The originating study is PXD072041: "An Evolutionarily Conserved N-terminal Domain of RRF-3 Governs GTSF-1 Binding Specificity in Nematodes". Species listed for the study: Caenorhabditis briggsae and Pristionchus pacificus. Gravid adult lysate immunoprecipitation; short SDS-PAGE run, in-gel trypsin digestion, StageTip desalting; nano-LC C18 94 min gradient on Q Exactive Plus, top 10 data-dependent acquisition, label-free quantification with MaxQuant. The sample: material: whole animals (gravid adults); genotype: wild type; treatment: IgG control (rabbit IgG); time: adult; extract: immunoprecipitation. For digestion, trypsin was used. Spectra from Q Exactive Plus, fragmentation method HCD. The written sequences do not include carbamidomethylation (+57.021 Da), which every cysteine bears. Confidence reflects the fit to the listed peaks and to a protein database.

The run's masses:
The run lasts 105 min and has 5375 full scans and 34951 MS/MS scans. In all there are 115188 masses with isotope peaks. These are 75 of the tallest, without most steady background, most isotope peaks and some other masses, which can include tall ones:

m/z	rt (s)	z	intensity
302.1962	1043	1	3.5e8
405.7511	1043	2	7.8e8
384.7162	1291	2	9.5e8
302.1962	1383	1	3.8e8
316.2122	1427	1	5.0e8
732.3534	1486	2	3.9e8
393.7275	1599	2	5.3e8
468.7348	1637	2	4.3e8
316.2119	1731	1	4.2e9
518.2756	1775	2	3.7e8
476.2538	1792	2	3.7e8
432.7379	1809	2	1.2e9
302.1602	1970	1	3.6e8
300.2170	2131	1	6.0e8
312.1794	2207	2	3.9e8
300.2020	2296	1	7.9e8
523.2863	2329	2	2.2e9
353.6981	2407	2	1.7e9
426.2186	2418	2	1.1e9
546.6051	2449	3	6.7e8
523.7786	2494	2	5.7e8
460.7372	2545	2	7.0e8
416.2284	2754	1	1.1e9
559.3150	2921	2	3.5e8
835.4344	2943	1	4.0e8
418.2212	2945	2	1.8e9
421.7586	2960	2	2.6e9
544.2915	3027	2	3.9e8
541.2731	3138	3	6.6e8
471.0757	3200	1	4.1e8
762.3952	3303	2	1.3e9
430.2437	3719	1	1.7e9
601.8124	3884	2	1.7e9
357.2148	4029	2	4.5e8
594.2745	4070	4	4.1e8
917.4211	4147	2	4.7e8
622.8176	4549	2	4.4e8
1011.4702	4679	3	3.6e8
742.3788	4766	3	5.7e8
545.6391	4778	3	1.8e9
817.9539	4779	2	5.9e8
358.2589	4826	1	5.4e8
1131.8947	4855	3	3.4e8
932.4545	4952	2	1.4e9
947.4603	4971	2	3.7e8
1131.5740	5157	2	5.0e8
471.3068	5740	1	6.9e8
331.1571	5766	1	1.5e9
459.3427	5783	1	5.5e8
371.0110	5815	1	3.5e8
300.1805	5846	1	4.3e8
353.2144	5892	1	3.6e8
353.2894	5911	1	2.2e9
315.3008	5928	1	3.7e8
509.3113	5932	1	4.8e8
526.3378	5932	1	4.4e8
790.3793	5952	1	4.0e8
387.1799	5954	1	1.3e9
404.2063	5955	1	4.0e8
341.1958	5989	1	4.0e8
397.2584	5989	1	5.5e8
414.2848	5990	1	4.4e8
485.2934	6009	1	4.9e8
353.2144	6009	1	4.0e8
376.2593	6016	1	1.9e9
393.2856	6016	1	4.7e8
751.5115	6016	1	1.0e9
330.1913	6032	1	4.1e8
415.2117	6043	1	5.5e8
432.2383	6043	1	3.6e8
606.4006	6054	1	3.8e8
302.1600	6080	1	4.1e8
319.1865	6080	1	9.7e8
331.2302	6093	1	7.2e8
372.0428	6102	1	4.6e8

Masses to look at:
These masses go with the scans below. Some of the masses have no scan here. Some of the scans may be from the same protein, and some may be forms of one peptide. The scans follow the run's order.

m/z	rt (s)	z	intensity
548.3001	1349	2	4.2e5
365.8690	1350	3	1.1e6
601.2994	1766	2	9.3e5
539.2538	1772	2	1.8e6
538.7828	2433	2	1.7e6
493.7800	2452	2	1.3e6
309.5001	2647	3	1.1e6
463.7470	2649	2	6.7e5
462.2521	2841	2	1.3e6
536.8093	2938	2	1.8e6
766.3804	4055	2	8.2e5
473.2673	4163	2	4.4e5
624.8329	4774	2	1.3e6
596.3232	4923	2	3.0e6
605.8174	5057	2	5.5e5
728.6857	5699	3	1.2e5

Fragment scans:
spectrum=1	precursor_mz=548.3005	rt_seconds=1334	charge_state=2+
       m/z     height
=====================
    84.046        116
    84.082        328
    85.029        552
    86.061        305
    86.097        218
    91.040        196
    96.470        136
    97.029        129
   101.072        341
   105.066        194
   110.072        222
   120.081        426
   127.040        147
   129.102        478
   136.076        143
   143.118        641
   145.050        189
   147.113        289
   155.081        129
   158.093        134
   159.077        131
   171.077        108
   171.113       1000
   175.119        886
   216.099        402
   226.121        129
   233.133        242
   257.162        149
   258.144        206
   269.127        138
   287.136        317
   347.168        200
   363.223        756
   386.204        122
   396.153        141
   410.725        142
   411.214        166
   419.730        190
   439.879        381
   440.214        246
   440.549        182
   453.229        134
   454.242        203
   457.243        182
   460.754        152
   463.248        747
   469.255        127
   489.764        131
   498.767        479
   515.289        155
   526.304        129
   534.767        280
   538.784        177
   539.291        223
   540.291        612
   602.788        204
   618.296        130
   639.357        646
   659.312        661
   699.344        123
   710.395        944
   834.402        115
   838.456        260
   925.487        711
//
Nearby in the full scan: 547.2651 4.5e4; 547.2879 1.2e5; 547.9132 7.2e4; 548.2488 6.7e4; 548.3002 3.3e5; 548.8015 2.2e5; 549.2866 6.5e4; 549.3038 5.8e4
Annotation: {"175.119": "y1 +R", "540.291": "y4 +EHV", "639.357": "y5 +V", "710.395": "y6 +A", "838.456": "y7 +Q", "419.730": "y7(2+)", "925.487": "y8 +S", "463.248": "y8(2+)", "498.767": "y9(2+) +A", "171.113": "b2 +VA", "258.144": "b3 +S", "386.204": "b4 +Q", "457.243": "b5 +A", "158.093": "y1-NH3", "257.162": "y2-NH3", "410.725": "y7-H2O(2+)", "411.214": "y7-NH3(2+)", "454.242": "y8-H2O(2+)", "489.764": "y9-H2O(2+)", "440.214": "b5-NH3", "143.118": "a2", "539.291": "prec-H2O(2+)", "159.077": "int(AS)", "216.099": "int(SQ)", "269.127": "int(ASQ-H2O)", "287.136": "int(ASQ)", "84.046": "immonium E-H2O", "101.072": "immonium Q", "110.072": "immonium H"}
Putative peptide: VASQAVEHVR, 99%

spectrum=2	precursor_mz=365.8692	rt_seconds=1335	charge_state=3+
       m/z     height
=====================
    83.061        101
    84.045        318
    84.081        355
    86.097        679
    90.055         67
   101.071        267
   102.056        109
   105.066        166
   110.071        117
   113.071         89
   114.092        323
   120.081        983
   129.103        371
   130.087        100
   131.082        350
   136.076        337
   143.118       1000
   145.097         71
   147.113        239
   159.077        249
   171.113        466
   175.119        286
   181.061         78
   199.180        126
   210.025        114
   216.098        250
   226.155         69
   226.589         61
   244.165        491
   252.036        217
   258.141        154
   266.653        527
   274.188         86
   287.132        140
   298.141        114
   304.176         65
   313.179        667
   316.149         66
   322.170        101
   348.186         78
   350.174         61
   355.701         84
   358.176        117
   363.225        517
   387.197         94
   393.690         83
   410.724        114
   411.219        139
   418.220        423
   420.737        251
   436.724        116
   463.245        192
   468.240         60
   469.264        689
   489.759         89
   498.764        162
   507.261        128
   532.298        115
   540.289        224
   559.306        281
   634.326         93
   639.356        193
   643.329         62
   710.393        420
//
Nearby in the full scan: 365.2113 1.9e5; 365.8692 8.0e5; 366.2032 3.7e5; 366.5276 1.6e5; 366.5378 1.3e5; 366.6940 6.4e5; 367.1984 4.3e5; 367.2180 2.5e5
The same neutral mass as scan 1, at another charge and at about the same time. Shared peaks include that scan's b2, b3, y1, y4, y5, y6, y8(2+) and y9(2+).
Annotation: {"175.119": "y1 +R", "274.188": "y2 +V", "540.289": "y4 +EH", "639.356": "y5 +V", "710.393": "y6 +A", "355.701": "y6(2+)", "463.245": "y8(2+) +SQ", "498.764": "y9(2+) +A", "171.113": "b2 +VA", "258.141": "b3 +S", "410.724": "y7-H2O(2+)", "411.219": "y7-NH3(2+)", "489.759": "y9-H2O(2+)", "143.118": "a2", "84.045": "immonium E-H2O", "101.071": "immonium Q", "102.056": "immonium E", "110.071": "immonium H"}
Putative peptide: VASQAVEHVR, 99%

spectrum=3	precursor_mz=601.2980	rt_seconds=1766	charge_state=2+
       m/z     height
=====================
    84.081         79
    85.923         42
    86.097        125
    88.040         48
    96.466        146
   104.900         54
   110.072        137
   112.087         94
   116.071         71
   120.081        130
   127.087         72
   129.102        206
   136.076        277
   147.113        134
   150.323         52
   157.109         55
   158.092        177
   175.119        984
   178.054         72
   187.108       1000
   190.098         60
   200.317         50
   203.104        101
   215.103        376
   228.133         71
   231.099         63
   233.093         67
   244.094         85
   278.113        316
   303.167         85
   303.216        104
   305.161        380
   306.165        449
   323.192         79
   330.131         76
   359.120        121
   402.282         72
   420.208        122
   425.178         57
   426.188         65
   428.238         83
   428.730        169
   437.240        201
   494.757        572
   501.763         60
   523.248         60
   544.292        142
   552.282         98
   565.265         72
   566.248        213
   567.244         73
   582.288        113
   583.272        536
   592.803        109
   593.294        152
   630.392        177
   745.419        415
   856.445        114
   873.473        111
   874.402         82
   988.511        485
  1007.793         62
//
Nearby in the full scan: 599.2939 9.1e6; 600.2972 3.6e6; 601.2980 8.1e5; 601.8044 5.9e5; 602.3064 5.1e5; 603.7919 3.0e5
Annotation: no ion series assigned
Putative peptide: not identified
Some peaks fit a peptide that may have been co-isolated: DVDQDEVVKR (2+, m/z 601.80): y1 175.119, b2 215.103, y2 303.216, b3 330.131, y3 402.282, y5 630.392, y6 745.419, y7 873.473, y8 988.511

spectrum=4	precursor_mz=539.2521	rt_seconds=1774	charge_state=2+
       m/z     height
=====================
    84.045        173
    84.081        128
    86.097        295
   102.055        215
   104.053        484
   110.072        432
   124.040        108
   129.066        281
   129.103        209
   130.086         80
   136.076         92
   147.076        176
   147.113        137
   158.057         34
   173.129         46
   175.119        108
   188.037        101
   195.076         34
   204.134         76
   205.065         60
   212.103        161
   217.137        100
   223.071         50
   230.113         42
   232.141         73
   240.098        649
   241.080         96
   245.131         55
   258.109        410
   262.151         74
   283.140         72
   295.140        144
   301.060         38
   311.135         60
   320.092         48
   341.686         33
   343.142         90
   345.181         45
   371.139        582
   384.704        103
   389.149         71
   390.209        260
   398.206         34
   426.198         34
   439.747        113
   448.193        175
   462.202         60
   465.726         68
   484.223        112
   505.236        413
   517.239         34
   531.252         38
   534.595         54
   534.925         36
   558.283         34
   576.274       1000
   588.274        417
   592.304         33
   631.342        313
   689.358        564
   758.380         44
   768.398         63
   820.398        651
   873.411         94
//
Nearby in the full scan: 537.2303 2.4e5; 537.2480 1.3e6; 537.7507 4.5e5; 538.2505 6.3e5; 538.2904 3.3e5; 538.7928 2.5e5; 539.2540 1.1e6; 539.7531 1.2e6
Annotation: {"175.119": "y1 +R", "262.151": "y2 +S", "390.209": "y3 +Q", "505.236": "y4 +D", "576.274": "y5 +A", "689.358": "y6 +L", "345.181": "y6(2+)", "820.398": "y7 +M", "258.109": "b2 +EQ", "389.149": "b3 +M", "465.726": "y8-H2O(2+)", "240.098": "b2-H2O", "241.080": "b2-NH3", "371.139": "b3-H2O", "484.223": "b4-H2O", "102.055": "a1", "230.113": "a2", "217.137": "int(ML-CO)", "245.131": "int(ML)", "84.045": "immonium E-H2O", "86.097": "immonium L/I", "104.053": "immonium M"}
Putative peptide: EQMLADQSR, 90%

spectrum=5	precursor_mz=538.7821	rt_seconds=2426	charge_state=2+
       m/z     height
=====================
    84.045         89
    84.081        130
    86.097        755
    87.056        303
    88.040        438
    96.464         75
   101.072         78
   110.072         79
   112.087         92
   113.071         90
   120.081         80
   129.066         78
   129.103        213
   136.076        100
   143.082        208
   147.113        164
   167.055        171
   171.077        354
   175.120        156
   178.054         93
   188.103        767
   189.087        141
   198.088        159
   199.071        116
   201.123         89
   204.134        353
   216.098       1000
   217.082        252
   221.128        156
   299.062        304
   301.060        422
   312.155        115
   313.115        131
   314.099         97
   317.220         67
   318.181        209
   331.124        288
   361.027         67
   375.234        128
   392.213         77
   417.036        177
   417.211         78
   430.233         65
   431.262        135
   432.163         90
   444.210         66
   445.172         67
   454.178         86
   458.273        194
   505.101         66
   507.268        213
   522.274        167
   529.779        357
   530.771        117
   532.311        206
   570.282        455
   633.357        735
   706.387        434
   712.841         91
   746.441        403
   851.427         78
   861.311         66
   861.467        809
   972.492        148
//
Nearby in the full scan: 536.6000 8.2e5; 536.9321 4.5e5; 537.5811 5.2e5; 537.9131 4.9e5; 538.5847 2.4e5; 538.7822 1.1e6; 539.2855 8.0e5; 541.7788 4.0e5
Annotation: {"147.113": "y1 +K", "204.134": "y2 +G", "317.220": "y3 +I", "431.262": "y4 +N", "532.311": "y5 +T", "633.357": "y6 +T", "746.441": "y7 +I", "861.467": "y8 +D", "216.098": "b2 +NT", "331.124": "b3 +D", "444.210": "b4 +I", "129.103": "y1-H2O", "198.088": "b2-H2O", "199.071": "b2-NH3", "313.115": "b3-H2O", "314.099": "b3-NH3", "87.056": "a1", "188.103": "a2", "529.779": "prec-H2O(2+)", "189.087": "int(TD-CO)", "217.082": "int(TD)", "430.233": "int(ITTN)", "84.081": "immonium K-NH3", "86.097": "immonium L/I", "88.040": "immonium D"}
Putative peptide: NTDITTNIGK, 99%

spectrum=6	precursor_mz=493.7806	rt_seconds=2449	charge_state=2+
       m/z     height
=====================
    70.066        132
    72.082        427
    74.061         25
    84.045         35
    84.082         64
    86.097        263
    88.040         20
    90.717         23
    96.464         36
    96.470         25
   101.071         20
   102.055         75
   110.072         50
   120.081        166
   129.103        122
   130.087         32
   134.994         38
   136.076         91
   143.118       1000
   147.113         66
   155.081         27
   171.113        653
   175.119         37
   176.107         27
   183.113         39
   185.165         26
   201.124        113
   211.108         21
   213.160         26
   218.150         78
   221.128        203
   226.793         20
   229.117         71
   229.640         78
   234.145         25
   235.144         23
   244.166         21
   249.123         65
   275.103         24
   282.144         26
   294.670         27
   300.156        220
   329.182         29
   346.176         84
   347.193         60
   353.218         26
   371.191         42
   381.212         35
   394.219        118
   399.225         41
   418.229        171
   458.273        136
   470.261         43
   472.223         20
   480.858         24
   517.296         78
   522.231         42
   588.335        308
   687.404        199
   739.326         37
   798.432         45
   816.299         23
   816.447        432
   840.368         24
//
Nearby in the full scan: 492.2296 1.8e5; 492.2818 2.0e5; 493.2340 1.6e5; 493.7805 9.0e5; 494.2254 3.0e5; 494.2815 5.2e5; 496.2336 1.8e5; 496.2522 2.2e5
Annotation: {"147.113": "y1 +K", "218.150": "y2 +A", "347.193": "y3 +E", "418.229": "y4 +A", "517.296": "y5 +V", "588.335": "y6 +A", "294.670": "y6(2+)", "687.404": "y7 +V", "816.447": "y8 +E", "171.113": "b2 +AV", "300.156": "b3 +E", "399.225": "b4 +V", "470.261": "b5 +A", "129.103": "y1-H2O", "130.087": "y1-NH3", "201.124": "y2-NH3", "329.182": "y3-H2O", "798.432": "y8-H2O", "282.144": "b3-H2O", "381.212": "b4-H2O", "143.118": "a2", "211.108": "int(VE-H2O)", "229.117": "int(VE)", "371.191": "int(AVAE)", "72.082": "immonium V", "84.045": "immonium E-H2O", "84.082": "immonium K-NH3", "102.055": "immonium E"}
Putative peptide: AVEVAVAEAK, 99%

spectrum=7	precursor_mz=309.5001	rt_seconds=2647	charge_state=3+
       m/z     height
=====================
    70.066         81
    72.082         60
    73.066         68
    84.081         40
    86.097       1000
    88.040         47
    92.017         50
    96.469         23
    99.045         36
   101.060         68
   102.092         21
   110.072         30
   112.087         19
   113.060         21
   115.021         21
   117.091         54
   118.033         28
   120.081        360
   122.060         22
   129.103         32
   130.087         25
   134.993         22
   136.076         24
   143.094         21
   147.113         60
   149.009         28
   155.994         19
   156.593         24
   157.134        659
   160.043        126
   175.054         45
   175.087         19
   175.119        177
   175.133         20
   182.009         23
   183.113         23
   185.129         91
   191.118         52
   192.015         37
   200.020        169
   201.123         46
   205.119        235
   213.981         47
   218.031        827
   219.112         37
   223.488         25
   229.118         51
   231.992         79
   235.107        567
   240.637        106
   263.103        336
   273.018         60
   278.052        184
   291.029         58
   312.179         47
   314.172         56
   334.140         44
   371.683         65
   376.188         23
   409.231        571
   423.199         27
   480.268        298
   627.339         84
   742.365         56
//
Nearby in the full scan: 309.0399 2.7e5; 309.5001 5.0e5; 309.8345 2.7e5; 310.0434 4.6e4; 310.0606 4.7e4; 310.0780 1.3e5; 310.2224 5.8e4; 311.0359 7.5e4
Annotation: {"175.119": "y1 +R", "312.179": "y2 +H", "156.593": "y2(2+)", "409.231": "y3 +P", "205.119": "y3(2+)", "480.268": "y4 +A", "240.637": "y4(2+)", "627.339": "y5 +F", "314.172": "y5(2+)", "742.365": "y6 +D", "371.683": "y6(2+)", "185.129": "b2 +AL", "157.134": "a2", "191.118": "int(FA-CO)", "201.123": "int(LD-CO)", "219.112": "int(FA)", "229.118": "int(LD)", "235.107": "int(DF-CO)", "263.103": "int(DF)", "334.140": "int(DFA)", "376.188": "int(LDF)", "70.066": "immonium P", "86.097": "immonium L/I", "88.040": "immonium D", "110.072": "immonium H", "112.087": "immonium R-NH3", "120.081": "immonium F"}
Putative peptide: ALDFAPHR, 99%

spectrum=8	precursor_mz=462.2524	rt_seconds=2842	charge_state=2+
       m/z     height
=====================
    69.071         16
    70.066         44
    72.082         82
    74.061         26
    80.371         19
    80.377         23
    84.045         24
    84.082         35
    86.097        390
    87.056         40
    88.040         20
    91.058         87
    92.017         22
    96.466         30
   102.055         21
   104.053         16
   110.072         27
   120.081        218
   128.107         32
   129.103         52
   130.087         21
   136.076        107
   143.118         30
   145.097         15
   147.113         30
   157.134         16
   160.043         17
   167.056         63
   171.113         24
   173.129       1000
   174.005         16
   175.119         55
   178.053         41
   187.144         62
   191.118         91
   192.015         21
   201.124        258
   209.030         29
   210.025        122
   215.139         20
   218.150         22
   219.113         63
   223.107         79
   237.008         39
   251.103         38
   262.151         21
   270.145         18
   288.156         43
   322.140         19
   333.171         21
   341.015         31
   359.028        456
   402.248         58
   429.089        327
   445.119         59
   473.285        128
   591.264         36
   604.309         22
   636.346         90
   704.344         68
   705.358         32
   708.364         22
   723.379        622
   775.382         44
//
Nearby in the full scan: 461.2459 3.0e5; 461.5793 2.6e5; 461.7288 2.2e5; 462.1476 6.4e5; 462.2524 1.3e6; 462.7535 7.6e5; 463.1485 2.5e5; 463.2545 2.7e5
Annotation: {"175.119": "y1 +R", "402.248": "y3 +LN", "473.285": "y4 +A", "636.346": "y5 +Y", "723.379": "y6 +S", "201.124": "b2 +SI", "288.156": "b3 +S", "270.145": "b3-H2O", "173.129": "a2", "223.107": "int(SY-CO)", "251.103": "int(SY)", "322.140": "int(SYA)", "86.097": "immonium L/I", "87.056": "immonium N", "136.076": "immonium Y"}
Putative peptide: SISYALNR, 75%

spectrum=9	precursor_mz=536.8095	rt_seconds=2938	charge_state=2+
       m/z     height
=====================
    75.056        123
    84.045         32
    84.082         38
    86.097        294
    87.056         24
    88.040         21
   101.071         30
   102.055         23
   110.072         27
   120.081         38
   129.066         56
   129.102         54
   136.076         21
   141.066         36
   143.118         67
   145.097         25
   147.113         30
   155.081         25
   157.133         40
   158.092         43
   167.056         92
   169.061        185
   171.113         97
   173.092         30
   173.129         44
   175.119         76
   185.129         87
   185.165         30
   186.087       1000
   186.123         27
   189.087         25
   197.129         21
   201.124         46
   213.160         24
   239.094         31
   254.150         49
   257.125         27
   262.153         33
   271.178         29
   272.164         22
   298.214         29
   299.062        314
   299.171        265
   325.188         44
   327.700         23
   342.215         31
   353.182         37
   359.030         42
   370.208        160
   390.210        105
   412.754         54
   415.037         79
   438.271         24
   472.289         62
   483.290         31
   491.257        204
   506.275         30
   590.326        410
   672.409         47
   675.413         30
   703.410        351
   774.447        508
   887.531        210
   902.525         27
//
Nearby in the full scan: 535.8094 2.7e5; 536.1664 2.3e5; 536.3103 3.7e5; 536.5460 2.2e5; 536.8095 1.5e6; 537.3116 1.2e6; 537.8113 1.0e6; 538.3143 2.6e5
Annotation: {"175.119": "y1 +R", "262.153": "y2 +S", "390.210": "y4 +GA", "491.257": "y5 +T", "590.326": "y6 +V", "703.410": "y7 +I", "774.447": "y8 +A", "887.531": "y9 +I", "186.087": "b2 +GQ", "299.171": "b3 +I", "370.208": "b4 +A", "483.290": "b5 +I", "169.061": "b2-NH3", "353.182": "b4-NH3", "158.092": "a2", "271.178": "a3", "342.215": "a4", "129.066": "int(GA)", "157.133": "int(IA-CO)", "173.129": "int(VT-CO)", "185.129": "int(IA)", "185.165": "int(IV-CO)", "201.124": "int(VT)", "213.160": "int(IV)", "298.214": "int(IAI)", "84.045": "immonium Q-NH3", "86.097": "immonium L/I", "101.071": "immonium Q"}
Putative peptide: GQIAIVTGASR, 99%

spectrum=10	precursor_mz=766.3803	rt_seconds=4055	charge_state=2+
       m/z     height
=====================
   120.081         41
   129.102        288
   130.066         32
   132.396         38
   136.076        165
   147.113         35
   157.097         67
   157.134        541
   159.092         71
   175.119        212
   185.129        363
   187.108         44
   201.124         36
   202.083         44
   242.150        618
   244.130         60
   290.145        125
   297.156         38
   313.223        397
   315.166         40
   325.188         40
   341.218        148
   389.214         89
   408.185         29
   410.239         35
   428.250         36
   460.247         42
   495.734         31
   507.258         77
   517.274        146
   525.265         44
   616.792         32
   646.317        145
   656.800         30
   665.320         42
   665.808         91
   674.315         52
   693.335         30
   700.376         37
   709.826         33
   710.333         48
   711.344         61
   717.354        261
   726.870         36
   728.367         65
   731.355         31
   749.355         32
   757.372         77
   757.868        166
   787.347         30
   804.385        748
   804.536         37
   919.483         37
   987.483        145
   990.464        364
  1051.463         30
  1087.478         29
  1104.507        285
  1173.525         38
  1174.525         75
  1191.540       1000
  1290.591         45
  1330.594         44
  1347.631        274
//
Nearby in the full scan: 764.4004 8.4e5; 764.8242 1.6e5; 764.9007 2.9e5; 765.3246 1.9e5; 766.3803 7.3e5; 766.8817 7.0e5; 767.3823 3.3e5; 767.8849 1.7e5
Annotation: {"175.119": "y1 +R", "290.145": "y2 +D", "389.214": "y3 +V", "517.274": "y4 +Q", "646.317": "y5 +E", "717.354": "y6 +A", "804.385": "y7 +S", "990.464": "y8 +W", "495.734": "y8(2+)", "1104.507": "y9 +N", "1191.540": "y10 +S", "1347.631": "y12 +GV", "674.315": "y12(2+)", "185.129": "b2 +AI", "242.150": "b3 +G", "341.218": "b4 +V", "428.250": "b5 +S", "728.367": "b7 +NW", "1087.478": "y9-NH3", "1173.525": "y10-H2O", "1330.594": "y12-NH3", "665.320": "y12-H2O(2+)", "665.808": "y12-NH3(2+)", "410.239": "b5-H2O", "525.265": "b6-NH3", "711.344": "b7-NH3", "157.134": "a2", "313.223": "a4", "700.376": "a7", "757.372": "prec-H2O(2+)", "757.868": "prec-NH3(2+)", "129.102": "int(GV-CO)", "157.097": "int(GV)", "187.108": "int(VS)", "202.083": "int(SN)", "244.130": "int(GVS)", "159.092": "immonium W"}
Putative peptide: AIGVSNWSAEQVDR, 99%

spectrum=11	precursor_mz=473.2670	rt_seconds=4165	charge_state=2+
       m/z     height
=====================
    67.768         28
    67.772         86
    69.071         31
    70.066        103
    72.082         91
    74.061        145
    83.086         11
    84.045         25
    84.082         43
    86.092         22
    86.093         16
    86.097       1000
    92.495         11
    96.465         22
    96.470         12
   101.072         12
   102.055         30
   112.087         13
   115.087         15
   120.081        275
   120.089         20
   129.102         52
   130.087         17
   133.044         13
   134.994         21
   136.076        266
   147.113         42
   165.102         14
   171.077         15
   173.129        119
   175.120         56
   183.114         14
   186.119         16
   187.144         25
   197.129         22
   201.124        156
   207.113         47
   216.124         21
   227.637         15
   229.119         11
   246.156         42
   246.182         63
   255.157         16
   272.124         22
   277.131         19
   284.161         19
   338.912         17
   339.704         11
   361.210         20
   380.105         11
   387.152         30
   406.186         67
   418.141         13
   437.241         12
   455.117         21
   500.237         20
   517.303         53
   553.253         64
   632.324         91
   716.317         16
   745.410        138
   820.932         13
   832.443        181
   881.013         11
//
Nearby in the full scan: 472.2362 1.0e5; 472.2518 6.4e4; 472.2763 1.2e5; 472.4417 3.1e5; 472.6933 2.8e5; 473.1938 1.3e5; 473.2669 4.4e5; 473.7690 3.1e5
Annotation: {"147.113": "y1 +K", "246.182": "y2 +V", "361.210": "y3 +D", "517.303": "y5 +GV", "632.324": "y6 +D", "745.410": "y7 +I", "832.443": "y8 +S", "201.124": "b2 +IS", "129.102": "y1-H2O", "130.087": "y1-NH3", "183.114": "b2-H2O", "173.129": "a2", "229.119": "int(ID)", "272.124": "int(DGV)", "387.152": "int(DGVD)", "72.082": "immonium V", "84.082": "immonium K-NH3", "86.097": "immonium L/I"}
Putative peptide: ISIDGVDVK, 99%

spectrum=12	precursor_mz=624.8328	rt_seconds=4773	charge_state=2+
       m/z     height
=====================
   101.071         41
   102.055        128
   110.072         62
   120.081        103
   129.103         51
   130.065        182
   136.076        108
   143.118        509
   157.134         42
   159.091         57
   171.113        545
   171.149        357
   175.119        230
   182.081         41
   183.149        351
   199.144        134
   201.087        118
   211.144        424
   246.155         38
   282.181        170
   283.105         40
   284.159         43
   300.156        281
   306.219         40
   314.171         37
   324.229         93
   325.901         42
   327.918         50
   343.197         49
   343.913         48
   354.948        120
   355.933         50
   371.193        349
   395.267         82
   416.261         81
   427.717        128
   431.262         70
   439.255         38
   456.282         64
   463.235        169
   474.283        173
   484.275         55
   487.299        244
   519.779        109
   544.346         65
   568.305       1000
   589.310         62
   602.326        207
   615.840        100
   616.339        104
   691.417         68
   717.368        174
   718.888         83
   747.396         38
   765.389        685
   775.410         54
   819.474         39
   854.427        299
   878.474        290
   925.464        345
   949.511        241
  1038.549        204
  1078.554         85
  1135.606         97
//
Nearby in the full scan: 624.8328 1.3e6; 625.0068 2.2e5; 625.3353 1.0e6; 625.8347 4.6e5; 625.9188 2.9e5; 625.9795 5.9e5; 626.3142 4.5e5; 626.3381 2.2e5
Annotation: {"175.119": "y1 +R", "246.155": "y2 +A", "416.261": "y4 +GL", "487.299": "y5 +A", "602.326": "y6 +D", "765.389": "y7 +Y", "878.474": "y8 +I", "949.511": "y9 +A", "1078.554": "y10 +E", "171.113": "b2 +GL", "300.156": "b3 +E", "371.193": "b4 +A", "484.275": "b5 +I", "143.118": "a2", "343.197": "a4", "456.282": "a5", "314.171": "int(LEA)", "102.055": "immonium E", "136.076": "immonium Y"}
Putative peptide: GLEAIYDAGLAR, 99%

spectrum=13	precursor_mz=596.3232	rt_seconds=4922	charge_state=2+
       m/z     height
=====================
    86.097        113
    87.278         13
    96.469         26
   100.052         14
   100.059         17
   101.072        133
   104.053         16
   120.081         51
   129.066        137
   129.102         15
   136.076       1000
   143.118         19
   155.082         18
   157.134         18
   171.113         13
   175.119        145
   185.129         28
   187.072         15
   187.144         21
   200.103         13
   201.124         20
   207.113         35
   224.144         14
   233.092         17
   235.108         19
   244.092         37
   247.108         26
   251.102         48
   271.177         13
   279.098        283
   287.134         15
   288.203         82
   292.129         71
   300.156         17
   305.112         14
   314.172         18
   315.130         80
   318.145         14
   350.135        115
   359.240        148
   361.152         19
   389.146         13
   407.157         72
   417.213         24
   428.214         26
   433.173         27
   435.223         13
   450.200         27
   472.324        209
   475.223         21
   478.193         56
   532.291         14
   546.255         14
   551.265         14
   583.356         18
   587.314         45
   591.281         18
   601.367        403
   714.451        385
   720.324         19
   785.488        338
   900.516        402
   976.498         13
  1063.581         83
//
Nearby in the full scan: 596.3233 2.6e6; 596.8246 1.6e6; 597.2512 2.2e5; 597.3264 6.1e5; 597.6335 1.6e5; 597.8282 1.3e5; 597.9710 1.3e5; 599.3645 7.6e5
Annotation: {"175.119": "y1 +R", "288.203": "y2 +I", "359.240": "y3 +A", "472.324": "y4 +I", "601.367": "y5 +E", "714.451": "y6 +L", "785.488": "y7 +A", "900.516": "y8 +D", "1063.581": "y9 +Y", "532.291": "y9(2+)", "129.066": "b2 +GA", "292.129": "b3 +Y", "407.157": "b4 +D", "478.193": "b5 +A", "591.281": "b6 +L", "720.324": "b7 +E", "271.177": "y2-NH3", "583.356": "y5-H2O", "389.146": "b4-H2O", "101.072": "a2", "450.200": "a5", "587.314": "prec-H2O(2+)", "157.134": "int(AL-CO)", "185.129": "int(AL)", "187.072": "int(DA)", "207.113": "int(AY-CO)", "235.108": "int(AY)", "251.102": "int(YD-CO)", "279.098": "int(YD)", "300.156": "int(DAL)", "314.172": "int(ALE)", "350.135": "int(AYD)", "86.097": "immonium L/I", "136.076": "immonium Y"}
Putative peptide: GAYDALEIAIR, 99%

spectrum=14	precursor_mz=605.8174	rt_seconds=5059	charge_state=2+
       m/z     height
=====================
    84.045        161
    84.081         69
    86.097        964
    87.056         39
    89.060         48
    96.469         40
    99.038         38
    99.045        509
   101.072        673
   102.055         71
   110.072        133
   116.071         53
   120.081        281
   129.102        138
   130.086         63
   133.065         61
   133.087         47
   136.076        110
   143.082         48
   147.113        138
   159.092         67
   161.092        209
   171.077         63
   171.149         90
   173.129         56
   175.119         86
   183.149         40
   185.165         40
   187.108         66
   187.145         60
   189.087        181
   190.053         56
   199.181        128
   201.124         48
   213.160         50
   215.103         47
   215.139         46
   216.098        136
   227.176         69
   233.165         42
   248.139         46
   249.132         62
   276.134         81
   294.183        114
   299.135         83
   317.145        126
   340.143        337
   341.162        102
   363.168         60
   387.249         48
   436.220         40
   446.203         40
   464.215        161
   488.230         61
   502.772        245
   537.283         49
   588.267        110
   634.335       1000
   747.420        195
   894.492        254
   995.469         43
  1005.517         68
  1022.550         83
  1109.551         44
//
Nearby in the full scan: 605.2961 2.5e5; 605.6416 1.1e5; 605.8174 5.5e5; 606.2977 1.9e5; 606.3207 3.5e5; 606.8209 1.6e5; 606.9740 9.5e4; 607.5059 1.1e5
Annotation: {"147.113": "y1 +K", "294.183": "y2 +F", "537.283": "y4 +GW", "634.335": "y5 +P", "747.420": "y6 +I", "894.492": "y7 +F", "1022.550": "y8 +Q", "189.087": "b2 +TS", "317.145": "b3 +Q", "464.215": "b4 +F", "129.102": "y1-H2O", "130.086": "y1-NH3", "1005.517": "y8-NH3", "171.077": "b2-H2O", "299.135": "b3-H2O", "446.203": "b4-H2O", "161.092": "a2", "436.220": "a4", "216.098": "int(SQ)", "248.139": "int(QF-CO)", "276.134": "int(QF)", "341.162": "int(PGW)", "363.168": "int(SQF)", "488.230": "int(PGWF)", "84.045": "immonium Q-NH3", "84.081": "immonium K-NH3", "86.097": "immonium L/I", "101.072": "immonium Q", "120.081": "immonium F", "159.092": "immonium W"}
Putative peptide: TSQFIPGWFK, 99%

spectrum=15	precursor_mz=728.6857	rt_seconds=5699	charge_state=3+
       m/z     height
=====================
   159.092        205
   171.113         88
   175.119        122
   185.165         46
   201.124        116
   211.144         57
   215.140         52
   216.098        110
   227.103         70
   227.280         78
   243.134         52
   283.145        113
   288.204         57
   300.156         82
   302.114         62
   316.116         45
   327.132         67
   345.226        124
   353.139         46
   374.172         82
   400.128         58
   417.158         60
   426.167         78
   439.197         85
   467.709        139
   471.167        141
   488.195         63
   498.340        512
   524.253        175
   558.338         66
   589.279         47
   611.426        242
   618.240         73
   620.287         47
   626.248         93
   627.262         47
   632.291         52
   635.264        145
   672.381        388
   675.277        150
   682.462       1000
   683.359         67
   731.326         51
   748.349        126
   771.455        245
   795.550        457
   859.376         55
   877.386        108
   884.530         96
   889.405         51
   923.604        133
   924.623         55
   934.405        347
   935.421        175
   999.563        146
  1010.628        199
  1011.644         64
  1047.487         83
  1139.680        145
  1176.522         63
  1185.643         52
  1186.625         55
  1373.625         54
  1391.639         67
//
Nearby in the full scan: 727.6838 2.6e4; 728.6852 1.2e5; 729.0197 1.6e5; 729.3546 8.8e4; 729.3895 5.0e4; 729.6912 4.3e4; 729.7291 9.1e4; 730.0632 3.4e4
Annotation: {"175.119": "y1 +R", "288.204": "y2 +L", "345.226": "y3 +G", "558.338": "y5 +NV", "672.381": "y6 +N", "771.455": "y7 +V", "884.530": "y8 +L", "999.563": "y9 +D", "1185.643": "y10 +W", "426.167": "b3 +FYD", "626.248": "b5 +AE", "283.145": "a2", "316.116": "int(DAE)", "374.172": "int(PEF)", "675.277": "int(PEFWD)", "159.092": "immonium W"}
Putative peptide: FYDAEPEFWDLVNNVGLR, 99%

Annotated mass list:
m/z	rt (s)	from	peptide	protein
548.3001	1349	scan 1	VASQAVEHVR	Pgp-2 (A0A2A6BRW1)
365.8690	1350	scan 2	VASQAVEHVR	Pgp-2 (A0A2A6BRW1)
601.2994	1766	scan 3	unknown	-
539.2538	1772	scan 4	EQMLADQSR	-
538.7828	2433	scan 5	NTDITTNIGK	Cyp-31A3 (A0A2A6BYF7)
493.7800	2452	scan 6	AVEVAVAEAK	NADP-dependent oxidoreductase domain-containing protein (A0A8R1V778)
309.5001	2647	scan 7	ALDFAPHR	NADP-dependent oxidoreductase domain-containing protein (A0A8R1V778)
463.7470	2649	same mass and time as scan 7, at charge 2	ALDFAPHR	NADP-dependent oxidoreductase domain-containing protein (A0A8R1V778)
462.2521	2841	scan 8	SISYALNR (uncertain)	Dhs-9 (A0A2A6BDX0), if the peptide is right
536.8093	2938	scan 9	GQIAIVTGASR	Dhs-9 (A0A2A6BDX0)
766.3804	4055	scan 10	AIGVSNWSAEQVDR	NADP-dependent oxidoreductase domain-containing protein (A0A8R1V778)
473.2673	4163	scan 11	ISIDGVDVK	Pgp-2 (A0A2A6BRW1)
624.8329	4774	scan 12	GLEAIYDAGLAR	NADP-dependent oxidoreductase domain-containing protein (A0A8R1V778)
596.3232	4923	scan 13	GAYDALEIAIR	Cyp-31A3 (A0A2A6BYF7)
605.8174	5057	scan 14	TSQFIPGWFK	Dhs-9 (A0A2A6BDX0)
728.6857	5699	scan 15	FYDAEPEFWDLVNNVGLR	Dhs-9 (A0A2A6BDX0)

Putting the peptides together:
- Scans 1, 2 and 11: 2 peptides of Pgp-2 (WBGene00092396, A0A2A6BRW1, Pristionchus pacificus). These scans cover residues 463-471 and 890-899 of its 2961 residues.
- Scans 5 and 13: 2 peptides of Cyp-31A3 (WBGene00101285, A0A2A6BYF7, Pristionchus pacificus). These scans cover residues 154-164 and 172-181 of its 1222 residues.
- Scans 6, 7, 10 and 12: 4 peptides of NADP-dependent oxidoreductase domain-containing protein (WBGene00304265, A0A8R1V778, Pristionchus pacificus). These scans cover residues 33-42, 138-163 and 289-296 of its 318 residues.
- Scans 9, 14 and 15: 3 peptides of Dhs-9 (WBGene00093716, A0A2A6BDX0, Pristionchus pacificus). These scans cover residues 5-15, 119-136 and 297-306 of its 319 residues. Scan 8 may belong here too.